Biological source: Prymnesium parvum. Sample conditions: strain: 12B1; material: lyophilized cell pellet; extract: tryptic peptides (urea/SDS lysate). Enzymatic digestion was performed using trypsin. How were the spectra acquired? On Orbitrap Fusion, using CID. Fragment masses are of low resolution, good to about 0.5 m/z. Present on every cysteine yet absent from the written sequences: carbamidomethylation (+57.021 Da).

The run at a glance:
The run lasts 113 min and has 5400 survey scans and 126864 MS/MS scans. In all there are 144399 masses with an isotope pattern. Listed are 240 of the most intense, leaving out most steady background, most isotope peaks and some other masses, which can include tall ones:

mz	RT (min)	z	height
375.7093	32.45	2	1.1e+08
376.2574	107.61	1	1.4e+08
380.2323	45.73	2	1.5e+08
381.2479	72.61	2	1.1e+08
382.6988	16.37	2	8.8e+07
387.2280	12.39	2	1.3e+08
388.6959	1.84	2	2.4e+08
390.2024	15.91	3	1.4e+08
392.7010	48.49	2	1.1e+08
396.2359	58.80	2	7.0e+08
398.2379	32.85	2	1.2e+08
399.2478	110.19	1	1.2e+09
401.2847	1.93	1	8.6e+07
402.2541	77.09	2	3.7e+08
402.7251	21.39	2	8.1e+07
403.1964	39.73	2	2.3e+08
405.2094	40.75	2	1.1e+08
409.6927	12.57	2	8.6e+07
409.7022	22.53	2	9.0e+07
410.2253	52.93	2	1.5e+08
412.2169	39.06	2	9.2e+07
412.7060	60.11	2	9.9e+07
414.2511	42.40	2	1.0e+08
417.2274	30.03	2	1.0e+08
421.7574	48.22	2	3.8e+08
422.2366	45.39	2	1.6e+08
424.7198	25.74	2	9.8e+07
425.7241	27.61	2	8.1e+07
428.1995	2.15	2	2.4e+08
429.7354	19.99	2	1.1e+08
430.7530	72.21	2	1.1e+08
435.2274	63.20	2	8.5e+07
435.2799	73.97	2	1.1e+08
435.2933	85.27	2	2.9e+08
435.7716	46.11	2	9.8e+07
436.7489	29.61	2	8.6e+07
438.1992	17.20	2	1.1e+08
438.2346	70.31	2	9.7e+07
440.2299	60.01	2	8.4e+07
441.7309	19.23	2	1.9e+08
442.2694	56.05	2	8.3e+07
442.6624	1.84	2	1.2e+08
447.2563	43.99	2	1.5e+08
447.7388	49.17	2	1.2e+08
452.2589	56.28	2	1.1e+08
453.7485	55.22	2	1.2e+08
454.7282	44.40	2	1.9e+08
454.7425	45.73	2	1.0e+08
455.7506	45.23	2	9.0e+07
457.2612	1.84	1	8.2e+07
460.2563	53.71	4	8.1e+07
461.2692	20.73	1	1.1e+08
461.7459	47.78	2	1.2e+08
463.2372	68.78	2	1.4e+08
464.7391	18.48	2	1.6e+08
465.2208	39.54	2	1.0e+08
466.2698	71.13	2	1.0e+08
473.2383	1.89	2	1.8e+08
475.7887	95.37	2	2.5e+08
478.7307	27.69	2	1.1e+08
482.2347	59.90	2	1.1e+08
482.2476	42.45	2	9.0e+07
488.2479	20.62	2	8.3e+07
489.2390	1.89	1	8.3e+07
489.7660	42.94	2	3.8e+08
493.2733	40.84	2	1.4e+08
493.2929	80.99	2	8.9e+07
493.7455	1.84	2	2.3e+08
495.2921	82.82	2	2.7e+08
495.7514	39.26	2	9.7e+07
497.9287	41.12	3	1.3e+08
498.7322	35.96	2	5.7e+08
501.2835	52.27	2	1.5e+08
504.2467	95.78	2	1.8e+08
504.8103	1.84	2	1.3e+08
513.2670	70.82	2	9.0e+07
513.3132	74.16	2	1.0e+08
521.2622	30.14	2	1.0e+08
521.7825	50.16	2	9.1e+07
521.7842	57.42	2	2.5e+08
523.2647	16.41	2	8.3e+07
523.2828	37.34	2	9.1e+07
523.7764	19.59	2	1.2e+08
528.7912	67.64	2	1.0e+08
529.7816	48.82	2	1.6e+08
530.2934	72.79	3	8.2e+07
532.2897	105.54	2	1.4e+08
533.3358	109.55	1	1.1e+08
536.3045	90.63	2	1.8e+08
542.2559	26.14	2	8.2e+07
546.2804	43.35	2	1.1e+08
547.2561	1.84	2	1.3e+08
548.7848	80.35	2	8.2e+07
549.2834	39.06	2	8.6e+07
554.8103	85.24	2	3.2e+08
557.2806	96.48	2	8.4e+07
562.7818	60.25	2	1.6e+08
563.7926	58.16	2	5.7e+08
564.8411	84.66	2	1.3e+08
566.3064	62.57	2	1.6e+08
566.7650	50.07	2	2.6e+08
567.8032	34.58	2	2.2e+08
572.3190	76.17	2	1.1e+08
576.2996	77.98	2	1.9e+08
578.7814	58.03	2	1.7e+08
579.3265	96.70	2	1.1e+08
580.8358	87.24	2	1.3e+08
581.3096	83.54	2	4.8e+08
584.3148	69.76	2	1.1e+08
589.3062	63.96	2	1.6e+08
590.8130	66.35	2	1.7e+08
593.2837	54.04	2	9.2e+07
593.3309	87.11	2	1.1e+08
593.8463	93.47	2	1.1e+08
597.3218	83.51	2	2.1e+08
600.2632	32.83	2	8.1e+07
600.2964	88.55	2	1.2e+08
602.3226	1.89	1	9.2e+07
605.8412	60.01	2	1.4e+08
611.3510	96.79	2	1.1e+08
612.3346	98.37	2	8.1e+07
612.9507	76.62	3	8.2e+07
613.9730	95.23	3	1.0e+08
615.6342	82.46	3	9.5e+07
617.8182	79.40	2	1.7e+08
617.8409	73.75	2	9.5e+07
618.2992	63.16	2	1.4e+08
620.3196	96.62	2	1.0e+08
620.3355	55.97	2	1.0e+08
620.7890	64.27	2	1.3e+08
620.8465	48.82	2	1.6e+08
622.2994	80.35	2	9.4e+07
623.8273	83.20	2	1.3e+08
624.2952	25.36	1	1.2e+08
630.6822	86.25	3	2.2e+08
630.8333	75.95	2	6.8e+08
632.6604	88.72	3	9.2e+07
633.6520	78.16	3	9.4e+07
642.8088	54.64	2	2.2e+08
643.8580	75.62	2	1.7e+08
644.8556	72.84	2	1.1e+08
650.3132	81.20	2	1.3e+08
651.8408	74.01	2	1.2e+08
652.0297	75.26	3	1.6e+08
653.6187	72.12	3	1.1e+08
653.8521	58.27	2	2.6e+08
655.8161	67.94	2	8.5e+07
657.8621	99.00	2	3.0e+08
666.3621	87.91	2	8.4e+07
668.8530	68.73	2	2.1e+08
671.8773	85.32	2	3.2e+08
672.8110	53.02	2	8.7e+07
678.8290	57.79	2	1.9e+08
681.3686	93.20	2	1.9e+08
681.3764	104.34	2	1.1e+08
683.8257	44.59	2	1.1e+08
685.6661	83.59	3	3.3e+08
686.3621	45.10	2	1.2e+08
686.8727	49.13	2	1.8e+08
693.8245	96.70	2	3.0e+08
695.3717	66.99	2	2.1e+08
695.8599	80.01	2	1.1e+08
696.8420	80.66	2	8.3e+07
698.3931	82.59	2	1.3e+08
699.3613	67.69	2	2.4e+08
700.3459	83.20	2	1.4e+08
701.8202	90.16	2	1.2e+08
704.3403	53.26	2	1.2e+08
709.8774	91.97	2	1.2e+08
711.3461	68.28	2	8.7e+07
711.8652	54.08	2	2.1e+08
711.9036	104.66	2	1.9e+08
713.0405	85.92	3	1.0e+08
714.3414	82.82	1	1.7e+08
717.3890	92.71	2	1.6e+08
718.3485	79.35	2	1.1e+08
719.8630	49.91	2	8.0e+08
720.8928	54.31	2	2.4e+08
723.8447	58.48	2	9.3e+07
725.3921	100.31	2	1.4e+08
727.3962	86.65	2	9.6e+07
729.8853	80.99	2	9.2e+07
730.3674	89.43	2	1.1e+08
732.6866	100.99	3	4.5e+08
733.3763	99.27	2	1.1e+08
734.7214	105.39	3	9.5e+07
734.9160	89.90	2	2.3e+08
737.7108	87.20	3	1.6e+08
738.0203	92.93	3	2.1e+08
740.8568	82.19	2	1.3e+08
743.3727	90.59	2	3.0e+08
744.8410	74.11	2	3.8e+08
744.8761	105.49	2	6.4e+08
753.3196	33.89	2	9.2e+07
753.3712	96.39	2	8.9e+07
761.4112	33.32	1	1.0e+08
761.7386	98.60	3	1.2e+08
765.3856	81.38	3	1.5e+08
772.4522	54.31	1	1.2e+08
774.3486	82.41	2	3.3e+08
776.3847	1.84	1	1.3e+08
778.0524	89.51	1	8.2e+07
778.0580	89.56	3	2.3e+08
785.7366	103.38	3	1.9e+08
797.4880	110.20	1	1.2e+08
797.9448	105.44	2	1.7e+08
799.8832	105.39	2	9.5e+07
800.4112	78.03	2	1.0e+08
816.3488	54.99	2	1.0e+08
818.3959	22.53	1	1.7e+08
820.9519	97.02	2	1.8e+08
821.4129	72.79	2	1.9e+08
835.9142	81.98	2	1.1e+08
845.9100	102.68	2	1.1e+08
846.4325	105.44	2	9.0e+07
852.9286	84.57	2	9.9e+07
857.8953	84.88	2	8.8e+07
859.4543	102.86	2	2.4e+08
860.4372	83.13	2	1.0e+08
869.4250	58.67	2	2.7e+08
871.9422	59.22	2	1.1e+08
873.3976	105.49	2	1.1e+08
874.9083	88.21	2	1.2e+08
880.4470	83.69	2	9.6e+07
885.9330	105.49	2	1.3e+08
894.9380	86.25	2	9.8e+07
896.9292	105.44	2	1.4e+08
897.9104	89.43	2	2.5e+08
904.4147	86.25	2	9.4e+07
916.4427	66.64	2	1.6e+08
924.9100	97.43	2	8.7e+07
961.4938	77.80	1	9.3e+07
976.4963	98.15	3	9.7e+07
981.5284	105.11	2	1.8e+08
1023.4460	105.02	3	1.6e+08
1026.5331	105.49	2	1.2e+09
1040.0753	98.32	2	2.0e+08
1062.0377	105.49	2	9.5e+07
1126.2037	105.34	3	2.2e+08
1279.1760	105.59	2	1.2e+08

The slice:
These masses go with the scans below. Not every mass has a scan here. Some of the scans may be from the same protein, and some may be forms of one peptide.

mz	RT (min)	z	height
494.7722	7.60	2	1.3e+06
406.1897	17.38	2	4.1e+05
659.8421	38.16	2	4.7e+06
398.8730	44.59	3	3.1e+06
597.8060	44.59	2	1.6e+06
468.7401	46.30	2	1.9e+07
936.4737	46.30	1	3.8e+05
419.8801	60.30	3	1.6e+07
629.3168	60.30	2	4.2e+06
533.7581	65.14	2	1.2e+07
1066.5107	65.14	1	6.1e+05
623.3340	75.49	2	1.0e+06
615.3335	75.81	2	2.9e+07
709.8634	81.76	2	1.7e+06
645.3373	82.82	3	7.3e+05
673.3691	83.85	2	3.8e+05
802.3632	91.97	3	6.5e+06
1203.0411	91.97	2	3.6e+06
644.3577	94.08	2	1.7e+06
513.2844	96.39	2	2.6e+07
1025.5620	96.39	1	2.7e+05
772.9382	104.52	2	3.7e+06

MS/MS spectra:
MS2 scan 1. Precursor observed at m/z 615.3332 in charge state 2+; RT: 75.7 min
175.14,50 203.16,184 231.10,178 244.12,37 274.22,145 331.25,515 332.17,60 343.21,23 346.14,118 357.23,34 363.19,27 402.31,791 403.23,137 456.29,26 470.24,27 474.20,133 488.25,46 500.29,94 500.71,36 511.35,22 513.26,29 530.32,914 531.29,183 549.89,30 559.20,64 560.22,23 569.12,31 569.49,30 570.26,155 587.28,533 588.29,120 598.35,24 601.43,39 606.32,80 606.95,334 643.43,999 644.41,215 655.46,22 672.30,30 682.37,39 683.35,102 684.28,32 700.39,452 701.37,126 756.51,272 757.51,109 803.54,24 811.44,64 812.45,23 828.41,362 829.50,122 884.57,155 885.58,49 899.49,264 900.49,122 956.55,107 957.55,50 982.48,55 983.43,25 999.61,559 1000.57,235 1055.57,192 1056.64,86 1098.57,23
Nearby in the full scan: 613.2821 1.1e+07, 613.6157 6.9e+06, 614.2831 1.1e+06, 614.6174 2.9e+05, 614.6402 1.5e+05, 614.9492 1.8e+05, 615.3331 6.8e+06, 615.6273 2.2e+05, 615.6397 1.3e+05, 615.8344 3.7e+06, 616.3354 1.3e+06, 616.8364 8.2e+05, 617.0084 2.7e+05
Assignments: 175.14 y1 | 203.16 a2 | 231.10 b2 | 274.22 y2 | 331.25 y3 | 346.14 b3 | 402.31 y4 | 403.23 y4 13C | 456.29 b4-H2O | 474.20 b4 | 500.29 y9²⁺ | 513.26 y5-NH3 | 530.32 y5 | 531.29 y5 13C | 549.89 y10²⁺ | 570.26 b5-NH3 | 587.28 b5 | 588.29 b5 13C | 606.32 precursor-H2O²⁺ | 643.43 y6 | 644.41 y6 13C | 682.37 b6-H2O | 683.35 b6-NH3 | 684.28 b6-NH3 13C | 700.39 b6 | 701.37 b6 13C | 756.51 y7 | 757.51 y7 13C | 811.44 b7-NH3 | 812.45 b7-NH3 13C | 828.41 b7 | 829.50 b7 13C | 884.57 y8 | 885.58 y8 13C | 899.49 b8 | 900.49 b8 13C | 956.55 b9 | 957.55 b9 13C | 982.48 y9-NH3 | 983.43 y9-NH3 13C | 999.61 y9 | 1000.57 y9 13C | 1055.57 b10 | 1056.64 b10 13C | 1098.57 y10
Peptide call: MVDQLLQAGVR [99%]

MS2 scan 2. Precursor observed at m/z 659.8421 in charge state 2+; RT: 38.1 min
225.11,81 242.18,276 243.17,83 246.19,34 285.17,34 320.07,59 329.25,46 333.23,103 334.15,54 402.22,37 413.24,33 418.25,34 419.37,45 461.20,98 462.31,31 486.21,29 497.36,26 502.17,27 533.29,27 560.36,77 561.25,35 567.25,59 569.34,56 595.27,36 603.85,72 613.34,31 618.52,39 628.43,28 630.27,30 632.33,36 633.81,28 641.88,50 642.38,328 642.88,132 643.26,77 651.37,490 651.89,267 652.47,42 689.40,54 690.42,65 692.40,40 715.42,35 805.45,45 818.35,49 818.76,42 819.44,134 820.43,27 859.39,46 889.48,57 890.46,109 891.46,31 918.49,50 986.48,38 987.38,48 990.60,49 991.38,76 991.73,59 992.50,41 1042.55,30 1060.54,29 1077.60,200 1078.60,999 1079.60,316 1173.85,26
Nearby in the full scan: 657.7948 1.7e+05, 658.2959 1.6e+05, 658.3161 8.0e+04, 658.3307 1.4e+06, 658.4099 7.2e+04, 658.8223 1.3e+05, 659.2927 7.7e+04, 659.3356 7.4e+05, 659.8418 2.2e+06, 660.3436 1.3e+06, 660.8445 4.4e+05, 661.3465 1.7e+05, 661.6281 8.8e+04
Assignments: 225.11 b2-NH3 | 242.18 b2 | 246.19 y2 | 329.25 b3 | 333.23 y3 | 402.22 a4 | 413.24 b4-NH3 | 461.20 y4 | 462.31 y4 13C | 560.36 y5 | 561.25 y5 13C | 613.34 b6-NH3 | 630.27 b6 | 689.40 y6 | 818.35 y7 | 889.48 y8 | 986.48 b9 | 990.60 y9 | 1060.54 y10-NH3 | 1077.60 y10
Peptide call: IQSTAEEVQSVK [99%]

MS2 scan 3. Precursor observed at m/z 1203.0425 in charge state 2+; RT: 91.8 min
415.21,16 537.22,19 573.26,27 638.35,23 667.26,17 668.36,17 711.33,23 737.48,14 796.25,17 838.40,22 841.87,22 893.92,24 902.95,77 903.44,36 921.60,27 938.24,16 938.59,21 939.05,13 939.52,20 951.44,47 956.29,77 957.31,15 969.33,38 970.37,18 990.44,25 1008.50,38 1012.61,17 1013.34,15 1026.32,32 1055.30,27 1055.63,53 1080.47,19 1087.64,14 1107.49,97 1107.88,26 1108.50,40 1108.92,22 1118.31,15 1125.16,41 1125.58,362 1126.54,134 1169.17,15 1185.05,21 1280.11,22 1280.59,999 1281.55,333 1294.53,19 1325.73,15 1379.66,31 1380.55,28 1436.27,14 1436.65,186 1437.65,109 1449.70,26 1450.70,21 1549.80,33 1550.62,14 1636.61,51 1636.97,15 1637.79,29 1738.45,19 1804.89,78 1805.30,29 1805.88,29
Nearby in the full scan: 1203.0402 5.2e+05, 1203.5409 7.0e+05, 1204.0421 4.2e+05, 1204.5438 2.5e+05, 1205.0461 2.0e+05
Assignments: none made
Peptide call: unidentified

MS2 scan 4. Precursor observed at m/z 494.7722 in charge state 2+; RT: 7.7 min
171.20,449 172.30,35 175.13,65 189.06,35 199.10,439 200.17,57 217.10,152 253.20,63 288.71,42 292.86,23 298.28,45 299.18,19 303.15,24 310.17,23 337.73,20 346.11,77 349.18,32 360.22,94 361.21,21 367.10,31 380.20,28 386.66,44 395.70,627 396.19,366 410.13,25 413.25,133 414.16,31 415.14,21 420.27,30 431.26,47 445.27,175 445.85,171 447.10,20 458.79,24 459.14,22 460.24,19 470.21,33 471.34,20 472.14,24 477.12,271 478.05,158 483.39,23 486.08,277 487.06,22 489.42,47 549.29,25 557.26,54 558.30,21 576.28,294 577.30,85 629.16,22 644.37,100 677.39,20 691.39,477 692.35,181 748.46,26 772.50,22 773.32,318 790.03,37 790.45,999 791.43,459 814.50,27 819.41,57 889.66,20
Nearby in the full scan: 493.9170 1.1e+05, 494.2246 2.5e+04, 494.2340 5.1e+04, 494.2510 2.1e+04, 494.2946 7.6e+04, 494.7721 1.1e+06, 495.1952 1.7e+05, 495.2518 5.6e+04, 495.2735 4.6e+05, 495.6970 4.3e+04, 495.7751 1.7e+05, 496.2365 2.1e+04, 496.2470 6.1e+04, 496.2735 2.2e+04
Assignments: 171.20 a2 | 175.13 y1 | 199.10 b2 | 288.71 y5²⁺ | 298.28 b3 | 303.15 y2 | 360.22 y3 | 361.21 y3 13C | 395.70 y7²⁺ | 413.25 b4 | 414.16 b4 13C | 445.27 y8²⁺ | 486.08 precursor-H2O²⁺ | 489.42 y4 | 576.28 y5 | 577.30 y5 13C | 691.39 y6 | 692.35 y6 13C | 772.50 y7-H2O | 790.45 y7 | 791.43 y7 13C | 814.50 b8
Peptide call: VVVDSEGKR [99%]

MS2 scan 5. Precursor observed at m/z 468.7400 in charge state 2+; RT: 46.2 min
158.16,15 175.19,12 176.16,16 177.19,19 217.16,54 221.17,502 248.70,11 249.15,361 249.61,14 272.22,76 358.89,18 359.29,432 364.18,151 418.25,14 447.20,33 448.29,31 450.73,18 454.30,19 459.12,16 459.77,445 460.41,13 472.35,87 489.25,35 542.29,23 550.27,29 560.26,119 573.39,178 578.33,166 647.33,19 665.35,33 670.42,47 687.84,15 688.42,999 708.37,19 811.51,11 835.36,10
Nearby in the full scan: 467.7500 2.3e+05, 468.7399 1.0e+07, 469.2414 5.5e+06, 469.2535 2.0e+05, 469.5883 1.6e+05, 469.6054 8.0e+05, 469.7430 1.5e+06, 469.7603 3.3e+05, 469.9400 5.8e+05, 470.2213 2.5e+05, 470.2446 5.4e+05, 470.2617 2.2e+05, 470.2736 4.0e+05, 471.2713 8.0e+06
Assignments: 175.19 y1 | 221.17 a2 | 249.15 b2 | 272.22 y2 | 359.29 y3 | 364.18 b3 | 447.20 b4-H2O | 459.77 precursor-H2O²⁺ | 472.35 y4 | 550.27 a5 | 560.26 b5-H2O | 573.39 y5 | 578.33 b5 | 665.35 b6 | 670.42 y6-H2O | 688.42 y6
Peptide call: TFDTISPR [99%]

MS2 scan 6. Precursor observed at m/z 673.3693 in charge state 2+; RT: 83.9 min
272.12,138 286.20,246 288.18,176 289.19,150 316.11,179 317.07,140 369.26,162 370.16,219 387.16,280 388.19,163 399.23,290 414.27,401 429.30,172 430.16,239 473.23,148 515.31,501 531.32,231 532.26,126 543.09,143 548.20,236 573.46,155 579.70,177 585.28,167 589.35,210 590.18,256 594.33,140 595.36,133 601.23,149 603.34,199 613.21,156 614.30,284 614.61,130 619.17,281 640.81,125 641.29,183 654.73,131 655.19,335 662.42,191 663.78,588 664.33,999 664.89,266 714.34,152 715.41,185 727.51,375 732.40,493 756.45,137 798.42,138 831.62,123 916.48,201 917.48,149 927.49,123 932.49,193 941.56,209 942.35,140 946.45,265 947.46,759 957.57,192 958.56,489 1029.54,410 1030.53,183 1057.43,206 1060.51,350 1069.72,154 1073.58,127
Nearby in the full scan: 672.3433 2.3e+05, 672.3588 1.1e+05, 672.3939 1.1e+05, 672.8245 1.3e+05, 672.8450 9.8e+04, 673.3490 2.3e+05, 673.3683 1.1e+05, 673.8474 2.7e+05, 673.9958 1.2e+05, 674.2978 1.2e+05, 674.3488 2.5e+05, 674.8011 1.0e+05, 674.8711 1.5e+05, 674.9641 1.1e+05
Assignments: 272.12 b3-H2O | 414.27 y4 | 515.31 y5 | 594.33 y11²⁺ | 601.23 b6-H2O | 614.30 y6 | 664.33 precursor-H2O²⁺ | 714.34 b7-H2O | 727.51 y7 | 732.40 b7 | 927.49 y9 | 932.49 b9 | 1029.54 b10 | 1030.53 b10 13C
Peptide call: TGMESLIVTPVAK [99%]

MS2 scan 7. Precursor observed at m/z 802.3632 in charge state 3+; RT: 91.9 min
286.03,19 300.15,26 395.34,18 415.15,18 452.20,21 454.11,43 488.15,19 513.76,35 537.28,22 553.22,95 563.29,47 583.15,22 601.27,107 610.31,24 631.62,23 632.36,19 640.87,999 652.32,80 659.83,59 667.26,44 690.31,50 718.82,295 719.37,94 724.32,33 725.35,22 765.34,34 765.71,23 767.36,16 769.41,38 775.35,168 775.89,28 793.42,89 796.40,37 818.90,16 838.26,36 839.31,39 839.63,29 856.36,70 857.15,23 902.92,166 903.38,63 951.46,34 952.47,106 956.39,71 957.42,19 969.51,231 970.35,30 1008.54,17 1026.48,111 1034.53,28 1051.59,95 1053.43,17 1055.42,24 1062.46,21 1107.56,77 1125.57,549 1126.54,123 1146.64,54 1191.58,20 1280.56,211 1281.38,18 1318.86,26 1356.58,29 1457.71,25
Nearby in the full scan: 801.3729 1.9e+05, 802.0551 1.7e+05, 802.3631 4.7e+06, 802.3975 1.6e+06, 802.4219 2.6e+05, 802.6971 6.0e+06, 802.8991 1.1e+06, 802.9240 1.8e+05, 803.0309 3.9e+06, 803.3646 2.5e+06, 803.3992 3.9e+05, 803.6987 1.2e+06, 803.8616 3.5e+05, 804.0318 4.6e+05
Assignments: none made
Peptide call: not identified

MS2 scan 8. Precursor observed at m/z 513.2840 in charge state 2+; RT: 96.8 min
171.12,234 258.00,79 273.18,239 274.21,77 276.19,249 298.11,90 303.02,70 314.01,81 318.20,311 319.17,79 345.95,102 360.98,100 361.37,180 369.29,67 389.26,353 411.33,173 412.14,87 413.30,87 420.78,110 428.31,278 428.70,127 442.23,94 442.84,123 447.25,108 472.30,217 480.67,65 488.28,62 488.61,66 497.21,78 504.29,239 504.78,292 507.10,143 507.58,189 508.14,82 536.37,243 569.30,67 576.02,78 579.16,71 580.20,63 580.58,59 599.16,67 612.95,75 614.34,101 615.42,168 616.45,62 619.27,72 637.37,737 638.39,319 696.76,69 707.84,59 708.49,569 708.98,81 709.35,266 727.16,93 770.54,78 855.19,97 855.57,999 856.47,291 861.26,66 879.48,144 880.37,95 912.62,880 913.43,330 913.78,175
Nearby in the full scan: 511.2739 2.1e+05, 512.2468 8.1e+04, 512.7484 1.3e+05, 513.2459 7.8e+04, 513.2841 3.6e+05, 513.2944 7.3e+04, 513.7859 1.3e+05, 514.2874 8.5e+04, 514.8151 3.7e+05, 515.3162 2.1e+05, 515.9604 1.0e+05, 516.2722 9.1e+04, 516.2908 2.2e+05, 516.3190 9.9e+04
Assignments: 171.12 b2 | 276.19 y2 | 318.20 b3 | 389.26 y3 or b4 | 428.31 y7²⁺ | 472.30 b5-H2O | 504.29 precursor-H2O²⁺ | 536.37 y4 | 637.37 y5 | 638.39 y5 13C | 708.49 y6 | 855.57 y7 | 856.47 y7 13C | 879.48 b8 | 880.37 b8 13C | 912.62 y8 | 913.43 y8 13C
Peptide call: IGFATFLEK [99%]

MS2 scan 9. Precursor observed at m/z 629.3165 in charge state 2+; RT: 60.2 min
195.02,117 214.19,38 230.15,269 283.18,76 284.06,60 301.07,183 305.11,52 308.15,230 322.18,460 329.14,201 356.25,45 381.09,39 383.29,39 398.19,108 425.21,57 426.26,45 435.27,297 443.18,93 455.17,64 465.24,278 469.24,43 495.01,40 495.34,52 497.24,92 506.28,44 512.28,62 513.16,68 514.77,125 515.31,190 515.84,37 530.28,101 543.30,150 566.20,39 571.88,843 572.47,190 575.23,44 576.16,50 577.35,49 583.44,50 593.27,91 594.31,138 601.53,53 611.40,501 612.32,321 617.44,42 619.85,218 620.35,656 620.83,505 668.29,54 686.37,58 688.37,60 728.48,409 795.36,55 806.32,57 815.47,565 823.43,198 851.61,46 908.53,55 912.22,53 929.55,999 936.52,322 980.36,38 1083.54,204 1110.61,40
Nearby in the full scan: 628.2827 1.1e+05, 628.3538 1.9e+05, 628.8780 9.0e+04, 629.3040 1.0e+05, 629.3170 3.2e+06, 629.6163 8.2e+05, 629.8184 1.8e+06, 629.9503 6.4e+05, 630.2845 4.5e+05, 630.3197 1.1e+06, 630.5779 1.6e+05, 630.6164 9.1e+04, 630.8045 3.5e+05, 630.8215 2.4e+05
Assignments: 230.15 b3 | 305.11 y2-NH3 | 322.18 y2 | 329.14 b4 | 425.21 b5-H2O | 435.27 y3 | 443.18 b5 | 465.24 y8²⁺ | 512.28 b6-H2O | 513.16 b6-NH3 | 514.77 y9²⁺ | 530.28 b6 | 543.30 y10²⁺ | 571.88 y11²⁺ | 572.47 y4 | 611.40 y5-H2O | 620.35 precursor-H2O²⁺ | 668.29 b8-H2O | 686.37 b8 | 728.48 y6 | 806.32 b9-NH3 | 815.47 y7 | 823.43 b9 | 908.53 a10 | 929.55 y8 | 936.52 b10 | 1083.54 b11
Peptide call: DGGVNSVGHIFR [99%]

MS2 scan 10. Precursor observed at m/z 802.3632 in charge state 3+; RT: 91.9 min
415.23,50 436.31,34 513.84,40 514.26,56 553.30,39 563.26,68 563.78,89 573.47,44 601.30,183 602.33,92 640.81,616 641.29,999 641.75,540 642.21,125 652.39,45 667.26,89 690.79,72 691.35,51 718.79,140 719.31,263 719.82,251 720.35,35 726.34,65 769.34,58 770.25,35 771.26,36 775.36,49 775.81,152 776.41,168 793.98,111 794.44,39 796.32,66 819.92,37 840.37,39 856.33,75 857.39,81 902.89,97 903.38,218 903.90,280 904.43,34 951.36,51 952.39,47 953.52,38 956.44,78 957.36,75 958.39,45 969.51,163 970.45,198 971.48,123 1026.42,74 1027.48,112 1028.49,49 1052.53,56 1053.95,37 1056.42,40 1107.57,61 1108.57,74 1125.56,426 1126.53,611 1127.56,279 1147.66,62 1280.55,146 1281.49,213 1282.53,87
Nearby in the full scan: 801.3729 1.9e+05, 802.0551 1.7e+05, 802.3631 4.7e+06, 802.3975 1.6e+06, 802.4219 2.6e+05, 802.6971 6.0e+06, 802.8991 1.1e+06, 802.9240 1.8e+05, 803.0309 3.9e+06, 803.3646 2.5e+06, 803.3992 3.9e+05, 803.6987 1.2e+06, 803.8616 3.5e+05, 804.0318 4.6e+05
Assignments: none made
Peptide call: none found

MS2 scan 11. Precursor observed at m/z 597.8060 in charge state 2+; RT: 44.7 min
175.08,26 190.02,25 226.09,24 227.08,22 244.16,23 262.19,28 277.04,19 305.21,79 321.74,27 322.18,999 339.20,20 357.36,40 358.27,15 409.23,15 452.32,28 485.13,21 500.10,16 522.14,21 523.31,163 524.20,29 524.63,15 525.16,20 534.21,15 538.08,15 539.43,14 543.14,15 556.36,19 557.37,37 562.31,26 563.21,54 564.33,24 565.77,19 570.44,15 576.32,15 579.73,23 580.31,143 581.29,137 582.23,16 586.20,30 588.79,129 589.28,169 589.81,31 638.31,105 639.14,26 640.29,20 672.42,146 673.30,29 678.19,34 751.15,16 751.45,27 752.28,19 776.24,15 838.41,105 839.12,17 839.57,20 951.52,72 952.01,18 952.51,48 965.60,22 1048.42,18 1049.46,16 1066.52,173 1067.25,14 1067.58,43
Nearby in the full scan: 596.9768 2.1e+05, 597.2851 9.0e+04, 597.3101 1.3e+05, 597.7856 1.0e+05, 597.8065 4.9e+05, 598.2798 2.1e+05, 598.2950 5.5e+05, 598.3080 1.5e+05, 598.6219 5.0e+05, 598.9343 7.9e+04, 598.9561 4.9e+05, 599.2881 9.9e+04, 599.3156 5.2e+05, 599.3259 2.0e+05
Assignments: 175.08 y1 | 226.09 b2-H2O | 244.16 b2 | 262.19 y5²⁺ | 357.36 b3 | 452.32 y4 | 523.31 y5 | 524.20 y5 13C | 557.37 b5 | 588.79 precursor-H2O²⁺ | 638.31 y6 | 639.14 y6 13C | 672.42 b6 | 673.30 b6 13C | 751.45 y7 | 838.41 y8 | 951.52 y9 | 1066.52 y10
Peptide call: KDLSIDAGGYR [99%]

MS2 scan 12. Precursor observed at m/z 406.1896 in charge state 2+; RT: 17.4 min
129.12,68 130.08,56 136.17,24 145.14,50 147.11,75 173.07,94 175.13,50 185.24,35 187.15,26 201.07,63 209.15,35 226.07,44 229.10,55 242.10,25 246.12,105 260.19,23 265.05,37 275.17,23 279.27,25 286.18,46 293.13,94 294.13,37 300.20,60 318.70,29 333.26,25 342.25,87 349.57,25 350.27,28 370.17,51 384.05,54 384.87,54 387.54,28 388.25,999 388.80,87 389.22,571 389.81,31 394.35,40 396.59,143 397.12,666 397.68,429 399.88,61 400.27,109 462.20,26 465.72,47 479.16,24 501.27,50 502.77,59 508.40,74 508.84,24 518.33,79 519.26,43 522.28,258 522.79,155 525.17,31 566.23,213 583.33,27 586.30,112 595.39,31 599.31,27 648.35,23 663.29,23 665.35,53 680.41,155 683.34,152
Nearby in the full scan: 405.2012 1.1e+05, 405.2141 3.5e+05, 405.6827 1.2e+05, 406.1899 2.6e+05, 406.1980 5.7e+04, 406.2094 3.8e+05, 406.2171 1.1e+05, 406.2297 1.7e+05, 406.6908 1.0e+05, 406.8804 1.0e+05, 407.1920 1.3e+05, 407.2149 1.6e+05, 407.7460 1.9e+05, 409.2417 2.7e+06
Assignments: 129.12 y1-H2O | 147.11 y1 | 229.10 b2-NH3 | 246.12 b2 | 275.17 a3 | 286.18 b3-NH3 | 397.12 precursor-H2O²⁺ | 501.27 b5-NH3 | 518.33 b5 | 566.23 y5 | 648.35 b6-NH3 | 665.35 b6 | 680.41 y6
Peptide call: MNGSQFK [85%]

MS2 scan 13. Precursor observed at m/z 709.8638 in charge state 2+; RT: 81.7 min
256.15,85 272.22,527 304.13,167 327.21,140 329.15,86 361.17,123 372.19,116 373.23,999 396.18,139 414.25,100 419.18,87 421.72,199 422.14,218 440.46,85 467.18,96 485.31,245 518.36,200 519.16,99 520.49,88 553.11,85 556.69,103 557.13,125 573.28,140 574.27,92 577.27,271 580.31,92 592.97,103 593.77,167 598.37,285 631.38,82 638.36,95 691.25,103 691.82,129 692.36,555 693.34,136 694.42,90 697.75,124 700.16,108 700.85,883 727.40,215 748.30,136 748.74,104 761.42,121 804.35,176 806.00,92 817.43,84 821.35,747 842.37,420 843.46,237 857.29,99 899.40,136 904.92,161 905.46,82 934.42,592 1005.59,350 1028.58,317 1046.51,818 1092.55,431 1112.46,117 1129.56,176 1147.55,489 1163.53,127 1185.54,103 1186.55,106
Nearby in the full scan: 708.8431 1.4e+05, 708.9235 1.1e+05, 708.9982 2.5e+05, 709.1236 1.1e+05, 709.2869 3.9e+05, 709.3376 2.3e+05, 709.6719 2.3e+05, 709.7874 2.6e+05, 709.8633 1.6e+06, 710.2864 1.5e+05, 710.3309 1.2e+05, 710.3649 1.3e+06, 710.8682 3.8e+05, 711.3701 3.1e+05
Assignments: 256.15 b3 | 272.22 y2 | 327.21 b4 | 373.23 y3 | 396.18 b5-H2O | 414.25 b5 | 467.18 b6-H2O | 485.31 b6 | 577.27 y5 | 580.31 b7-H2O | 598.37 b7 | 692.36 y6 | 693.34 y6 13C | 700.85 precursor-H2O²⁺ | 727.40 b8 | 804.35 y7-NH3 | 821.35 y7 | 842.37 b9 | 843.46 b9 13C | 899.40 b10 | 934.42 y8 | 1005.59 y9 | 1028.58 b11-H2O | 1046.51 b11 | 1092.55 y10 | 1129.56 b12-H2O | 1147.55 b12 | 1163.53 y11
Peptide call: IAAASALEDGFTPR [99%]

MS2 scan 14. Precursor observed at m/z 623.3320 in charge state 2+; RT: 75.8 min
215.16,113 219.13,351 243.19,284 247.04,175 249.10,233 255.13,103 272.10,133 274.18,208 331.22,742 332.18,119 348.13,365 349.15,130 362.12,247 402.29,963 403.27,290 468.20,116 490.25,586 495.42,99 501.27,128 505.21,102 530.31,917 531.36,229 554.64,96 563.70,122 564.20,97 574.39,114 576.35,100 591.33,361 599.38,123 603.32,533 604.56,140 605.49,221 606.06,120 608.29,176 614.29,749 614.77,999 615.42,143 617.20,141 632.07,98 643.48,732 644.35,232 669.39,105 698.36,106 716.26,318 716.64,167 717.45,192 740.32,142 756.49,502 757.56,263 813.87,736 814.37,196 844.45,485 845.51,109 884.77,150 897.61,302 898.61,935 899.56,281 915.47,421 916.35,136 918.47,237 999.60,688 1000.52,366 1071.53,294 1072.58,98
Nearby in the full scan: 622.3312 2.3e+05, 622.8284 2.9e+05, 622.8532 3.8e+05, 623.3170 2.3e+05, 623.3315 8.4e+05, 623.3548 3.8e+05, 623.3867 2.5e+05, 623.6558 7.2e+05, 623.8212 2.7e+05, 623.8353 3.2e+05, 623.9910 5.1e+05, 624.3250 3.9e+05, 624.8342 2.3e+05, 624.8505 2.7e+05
Compared with scan 1, this peptide measures about 16.00 Da heavier. Shared peaks include scan 1's y2, y3, y4, y5, y6, y7 and y9. Shifted by that mass: that scan's b2 to 247.04, b3 to 362.12, b4 to 490.25, b5 to 603.32, b6 to 716.26.
Assignments: 219.13 a2 | 247.04 b2 | 274.18 y2 | 331.22 y3 | 362.12 b3 | 402.29 y4 | 403.27 y4 13C | 490.25 b4 | 530.31 y5 | 531.36 y5 13C | 603.32 b5 | 614.29 precursor-H2O²⁺ | 643.48 y6 | 644.35 y6 13C | 698.36 b6-H2O | 716.26 b6 | 756.49 y7 | 757.56 y7 13C | 844.45 b7 | 845.51 b7 13C | 915.47 b8 | 916.35 b8 13C | 999.60 y9 | 1000.52 y9 13C | 1071.53 b10 | 1072.58 b10 13C
Peptide call: M[Oxidation]VDQLLQAGVR [99%]

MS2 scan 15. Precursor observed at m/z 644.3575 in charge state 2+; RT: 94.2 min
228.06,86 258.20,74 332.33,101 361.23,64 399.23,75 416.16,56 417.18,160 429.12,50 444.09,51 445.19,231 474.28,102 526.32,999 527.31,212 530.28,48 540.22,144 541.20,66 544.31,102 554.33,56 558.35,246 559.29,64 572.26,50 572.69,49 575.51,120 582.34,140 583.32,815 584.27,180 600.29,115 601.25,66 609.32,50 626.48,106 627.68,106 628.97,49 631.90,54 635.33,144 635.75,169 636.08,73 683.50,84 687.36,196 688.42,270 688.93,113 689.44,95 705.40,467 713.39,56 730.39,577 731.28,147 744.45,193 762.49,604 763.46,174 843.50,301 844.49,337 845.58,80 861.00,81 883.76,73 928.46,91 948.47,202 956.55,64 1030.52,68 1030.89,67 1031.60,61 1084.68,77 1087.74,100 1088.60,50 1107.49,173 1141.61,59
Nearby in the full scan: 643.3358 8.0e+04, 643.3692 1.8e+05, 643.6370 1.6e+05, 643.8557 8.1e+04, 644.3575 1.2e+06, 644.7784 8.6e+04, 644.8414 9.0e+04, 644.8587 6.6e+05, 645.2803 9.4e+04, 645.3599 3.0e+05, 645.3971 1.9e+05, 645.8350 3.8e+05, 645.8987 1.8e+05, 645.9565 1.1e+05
Assignments: 258.20 b3 | 416.16 a5 | 444.09 b5 | 474.28 y4 | 558.35 y5-NH3 | 559.29 y5-NH3 13C | 575.51 y5 | 582.34 b7-H2O | 600.29 b7 | 635.33 precursor-H2O²⁺ | 688.42 y6 | 713.39 b8 | 844.49 y8 | 845.58 y8 13C | 956.55 y9-NH3 | 1030.52 y10 | 1141.61 b12
Peptide call: SGLGEGVITDVLK [99%]

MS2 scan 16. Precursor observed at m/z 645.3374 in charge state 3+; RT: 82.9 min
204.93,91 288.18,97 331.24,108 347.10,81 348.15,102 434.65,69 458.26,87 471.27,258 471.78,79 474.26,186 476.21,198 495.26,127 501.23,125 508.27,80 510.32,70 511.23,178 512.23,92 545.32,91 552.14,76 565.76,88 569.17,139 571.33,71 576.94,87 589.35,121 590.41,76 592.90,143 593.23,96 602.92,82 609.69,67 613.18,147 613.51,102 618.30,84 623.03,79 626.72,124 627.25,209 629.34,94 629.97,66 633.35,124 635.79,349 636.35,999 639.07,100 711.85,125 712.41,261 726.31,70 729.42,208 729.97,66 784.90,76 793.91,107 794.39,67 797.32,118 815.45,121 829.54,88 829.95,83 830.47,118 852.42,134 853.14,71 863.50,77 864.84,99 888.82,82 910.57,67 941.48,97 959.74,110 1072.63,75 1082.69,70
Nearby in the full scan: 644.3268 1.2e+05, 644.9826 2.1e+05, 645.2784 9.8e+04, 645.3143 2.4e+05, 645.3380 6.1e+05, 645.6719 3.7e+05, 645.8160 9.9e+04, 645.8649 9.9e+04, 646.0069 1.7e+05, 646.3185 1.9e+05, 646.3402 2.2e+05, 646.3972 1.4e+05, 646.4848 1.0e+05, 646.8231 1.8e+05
Assignments: 347.10 y3 | 434.65 y8²⁺ | 458.26 y4-H2O | 476.21 y4 | 569.17 b11²⁺ | 613.18 y5 | 627.25 y12²⁺ | 726.31 y6 | 729.97 b14²⁺ | 794.39 b15²⁺ | 797.32 y7 | 852.42 b8 | 1082.69 y10
Peptide call: RLPGEEAVVDAALHETAR [90%]

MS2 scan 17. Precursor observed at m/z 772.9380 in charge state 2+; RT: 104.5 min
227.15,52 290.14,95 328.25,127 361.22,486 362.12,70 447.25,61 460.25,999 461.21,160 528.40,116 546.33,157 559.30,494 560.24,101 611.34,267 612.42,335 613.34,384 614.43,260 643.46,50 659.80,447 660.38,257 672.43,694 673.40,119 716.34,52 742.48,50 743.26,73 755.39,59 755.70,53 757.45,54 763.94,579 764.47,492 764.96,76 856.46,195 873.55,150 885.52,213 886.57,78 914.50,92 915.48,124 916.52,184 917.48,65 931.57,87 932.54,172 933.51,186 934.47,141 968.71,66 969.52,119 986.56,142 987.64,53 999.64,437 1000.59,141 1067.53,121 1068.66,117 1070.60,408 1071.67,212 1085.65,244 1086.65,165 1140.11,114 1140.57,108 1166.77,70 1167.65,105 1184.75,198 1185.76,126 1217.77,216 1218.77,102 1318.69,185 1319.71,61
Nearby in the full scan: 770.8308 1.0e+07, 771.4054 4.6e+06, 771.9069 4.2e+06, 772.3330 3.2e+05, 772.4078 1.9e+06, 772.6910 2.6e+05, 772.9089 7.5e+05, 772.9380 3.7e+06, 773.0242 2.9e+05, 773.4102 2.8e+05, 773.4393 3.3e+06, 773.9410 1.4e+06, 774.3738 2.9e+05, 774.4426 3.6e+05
Assignments: 227.15 b2 | 290.14 y2 | 328.25 b3 | 361.22 y3 | 362.12 y3 13C | 447.25 a4 | 460.25 y4 | 461.21 y4 13C | 528.40 b5-H2O | 546.33 b5 | 559.30 y5 | 560.24 y5 13C | 643.46 b6-NH3 | 659.80 y12²⁺ | 660.38 b6 | 672.43 y6 | 673.40 y6 13C | 716.34 y13²⁺ | 757.45 b7-NH3 | 763.94 precursor-H2O²⁺ | 856.46 b8-NH3 | 873.55 b8 | 885.52 y8 | 886.57 y8 13C | 968.71 b9-H2O | 969.52 b9-NH3 | 986.56 b9 | 987.64 b9 13C | 999.64 y9 | 1000.59 y9 13C | 1070.60 y10 | 1071.67 y10 13C | 1085.65 b10 | 1086.65 b10 13C | 1166.77 b11-H2O | 1167.65 b11-NH3 | 1184.75 b11 | 1185.76 b11 13C | 1217.77 y11 | 1218.77 y11 13C | 1318.69 y12 | 1319.71 y12 13C
Peptide call: LLTFANNVLVVADR [99%]

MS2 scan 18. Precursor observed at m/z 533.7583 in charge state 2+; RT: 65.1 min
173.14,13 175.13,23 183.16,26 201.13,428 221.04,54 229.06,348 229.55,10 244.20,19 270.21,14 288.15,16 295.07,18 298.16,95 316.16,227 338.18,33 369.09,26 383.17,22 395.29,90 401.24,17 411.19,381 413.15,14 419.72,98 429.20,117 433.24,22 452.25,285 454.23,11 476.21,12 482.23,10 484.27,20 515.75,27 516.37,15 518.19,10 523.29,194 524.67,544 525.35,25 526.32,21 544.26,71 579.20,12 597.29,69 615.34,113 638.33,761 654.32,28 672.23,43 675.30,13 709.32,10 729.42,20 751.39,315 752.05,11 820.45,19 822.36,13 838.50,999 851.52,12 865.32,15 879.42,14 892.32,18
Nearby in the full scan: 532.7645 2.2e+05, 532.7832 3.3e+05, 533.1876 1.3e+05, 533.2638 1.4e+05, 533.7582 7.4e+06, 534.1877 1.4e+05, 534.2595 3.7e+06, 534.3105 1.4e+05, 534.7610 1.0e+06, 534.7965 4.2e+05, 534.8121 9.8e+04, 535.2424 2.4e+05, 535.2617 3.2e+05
Compared with scan 11, the neutral mass is about 128.10 Da lighter. Recurring here: that scan's y1, y4, y5, y6, y7 and y8. Shifted by that mass: scan 11's b3 to 229.06 (b2 here), b5 to 429.20 (b4 here), b6 to 544.26 (b5 here).
Assignments: 175.13 y1 | 201.13 a2 | 229.06 b2 | 298.16 b3-H2O | 316.16 b3 | 338.18 y2 | 395.29 y3 | 411.19 b4-H2O | 419.72 y8²⁺ | 429.20 b4 | 452.25 y4 | 523.29 y5 | 524.67 precursor-H2O²⁺ | 544.26 b5 | 597.29 b6-H2O | 615.34 b6 | 638.33 y6 | 654.32 b7-H2O | 672.23 b7 | 729.42 b8 | 751.39 y7 | 838.50 y8
Peptide call: DLSIDAGGYR [99%]

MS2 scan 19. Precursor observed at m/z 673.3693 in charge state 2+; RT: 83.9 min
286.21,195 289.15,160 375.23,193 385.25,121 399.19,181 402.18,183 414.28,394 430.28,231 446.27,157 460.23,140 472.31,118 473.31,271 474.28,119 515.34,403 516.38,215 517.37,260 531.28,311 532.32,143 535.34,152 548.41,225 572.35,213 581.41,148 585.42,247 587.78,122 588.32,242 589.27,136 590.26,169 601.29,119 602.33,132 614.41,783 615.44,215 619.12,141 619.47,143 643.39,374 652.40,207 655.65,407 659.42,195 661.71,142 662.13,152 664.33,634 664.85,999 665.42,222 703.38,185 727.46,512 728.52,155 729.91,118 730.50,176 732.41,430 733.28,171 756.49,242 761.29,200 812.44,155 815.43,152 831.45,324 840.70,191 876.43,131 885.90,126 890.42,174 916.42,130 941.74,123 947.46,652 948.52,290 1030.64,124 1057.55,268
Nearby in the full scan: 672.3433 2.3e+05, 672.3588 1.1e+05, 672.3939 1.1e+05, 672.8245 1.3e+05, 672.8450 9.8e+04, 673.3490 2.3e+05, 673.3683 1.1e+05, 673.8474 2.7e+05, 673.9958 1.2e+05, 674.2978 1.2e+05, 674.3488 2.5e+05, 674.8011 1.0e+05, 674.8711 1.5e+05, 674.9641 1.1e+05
Same precursor as scan 6 and at about the same time. Recurring here: scan 6's b7, y4, y5, y6 and y7.
Assignments: 414.28 y4 | 515.34 y5 | 601.29 b6-H2O | 614.41 y6 | 615.44 y6 13C | 664.85 precursor-H2O²⁺ | 727.46 y7 | 728.52 y7 13C | 732.41 b7 | 733.28 b7 13C | 831.45 b8 | 840.70 y8
Peptide call: TGMESLIVTPVAK [90%]

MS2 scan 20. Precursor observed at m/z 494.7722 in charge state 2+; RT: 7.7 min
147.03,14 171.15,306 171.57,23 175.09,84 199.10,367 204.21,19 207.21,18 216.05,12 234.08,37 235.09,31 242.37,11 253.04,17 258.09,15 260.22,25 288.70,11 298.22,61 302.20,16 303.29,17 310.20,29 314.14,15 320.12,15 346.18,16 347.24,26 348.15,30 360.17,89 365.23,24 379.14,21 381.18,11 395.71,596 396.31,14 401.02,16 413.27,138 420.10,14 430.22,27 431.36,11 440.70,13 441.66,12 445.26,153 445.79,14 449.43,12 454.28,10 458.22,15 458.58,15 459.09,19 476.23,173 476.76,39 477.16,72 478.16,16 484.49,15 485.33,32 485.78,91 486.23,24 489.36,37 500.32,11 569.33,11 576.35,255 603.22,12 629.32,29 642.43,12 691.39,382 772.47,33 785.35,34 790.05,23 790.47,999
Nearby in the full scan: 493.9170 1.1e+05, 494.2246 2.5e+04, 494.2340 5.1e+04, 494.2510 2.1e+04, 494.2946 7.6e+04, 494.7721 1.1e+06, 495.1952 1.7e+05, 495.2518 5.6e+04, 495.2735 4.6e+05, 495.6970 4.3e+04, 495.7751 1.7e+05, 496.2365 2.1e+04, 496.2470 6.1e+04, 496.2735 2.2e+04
The same precursor as scan 4 and at about the same time. Shared peaks include scan 4's y1, y3, y4, y5, y6, y7, y7²⁺ and y8²⁺.
Assignments: 171.15 a2 | 175.09 y1 | 199.10 b2 | 298.22 b3 | 360.17 y3 | 395.71 y7²⁺ | 413.27 b4 | 445.26 y8²⁺ | 485.78 precursor-H2O²⁺ | 489.36 y4 | 576.35 y5 | 629.32 b6 | 691.39 y6 | 772.47 y7-H2O | 790.47 y7
Peptide call: VVVDSEGKR [99%]

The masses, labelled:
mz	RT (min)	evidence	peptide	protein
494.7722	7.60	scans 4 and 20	VVVDSEGKR	Amine oxidase (A0AB34JET0)
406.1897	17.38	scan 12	MNGSQFK	H15 domain-containing protein (A0AB34JLU8)
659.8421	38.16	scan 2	IQSTAEEVQSVK	Uncharacterized protein (A0AB34ITM8)
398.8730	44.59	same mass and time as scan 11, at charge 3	KDLSIDAGGYR	Amine oxidase (A0AB34JET0)
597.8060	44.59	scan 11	KDLSIDAGGYR	Amine oxidase (A0AB34JET0)
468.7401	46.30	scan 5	TFDTISPR	Amine oxidase (A0AB34JET0)
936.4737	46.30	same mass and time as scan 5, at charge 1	TFDTISPR	Amine oxidase (A0AB34JET0)
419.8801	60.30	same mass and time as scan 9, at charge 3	DGGVNSVGHIFR	Amine oxidase (A0AB34JET0)
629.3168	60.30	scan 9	DGGVNSVGHIFR	Amine oxidase (A0AB34JET0)
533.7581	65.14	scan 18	DLSIDAGGYR	Amine oxidase (A0AB34JET0)
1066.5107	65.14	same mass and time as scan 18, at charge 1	DLSIDAGGYR	Amine oxidase (A0AB34JET0)
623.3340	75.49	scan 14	M[Oxidation]VDQLLQAGVR	Amine oxidase (A0AB34JET0)
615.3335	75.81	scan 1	MVDQLLQAGVR	Amine oxidase (A0AB34JET0)
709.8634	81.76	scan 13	IAAASALEDGFTPR	H15 domain-containing protein (A0AB34JLU8)
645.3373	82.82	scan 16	RLPGEEAVVDAALHETAR	Uncharacterized protein (A0AB34ITM8)
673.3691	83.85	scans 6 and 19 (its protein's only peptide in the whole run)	TGMESLIVTPVAK	RNA helicase (A0AB34K5W2) (rests on one peptide)
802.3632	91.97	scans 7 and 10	unknown	-
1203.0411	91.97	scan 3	unknown	-
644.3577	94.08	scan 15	SGLGEGVITDVLK	Amine oxidase (A0AB34JET0)
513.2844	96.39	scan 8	IGFATFLEK	Amine oxidase (A0AB34JET0)
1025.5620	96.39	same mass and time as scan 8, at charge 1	IGFATFLEK	Amine oxidase (A0AB34JET0)
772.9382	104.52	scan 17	LLTFANNVLVVADR	Amine oxidase (A0AB34JET0)

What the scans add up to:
- Scans 1, 4, 5, 8, 9, 11, 14, 15, 17, 18 and 20: 9 peptides of Amine oxidase (AB1Y20_022951, A0AB34JET0). These scans cover residues 144-162, 187-215, 236-249, 514-525 and 600-612 of its 719 residues.
- Scans 2 and 16: 2 peptides of Uncharacterized protein (AB1Y20_008642, A0AB34ITM8). These scans cover residues 186-203 and 239-250 of its 306 residues.
- Scans 12 and 13: 2 peptides of H15 domain-containing protein (AB1Y20_017458, A0AB34JLU8). These scans cover residues 66-79 and 172-178 of its 255 residues.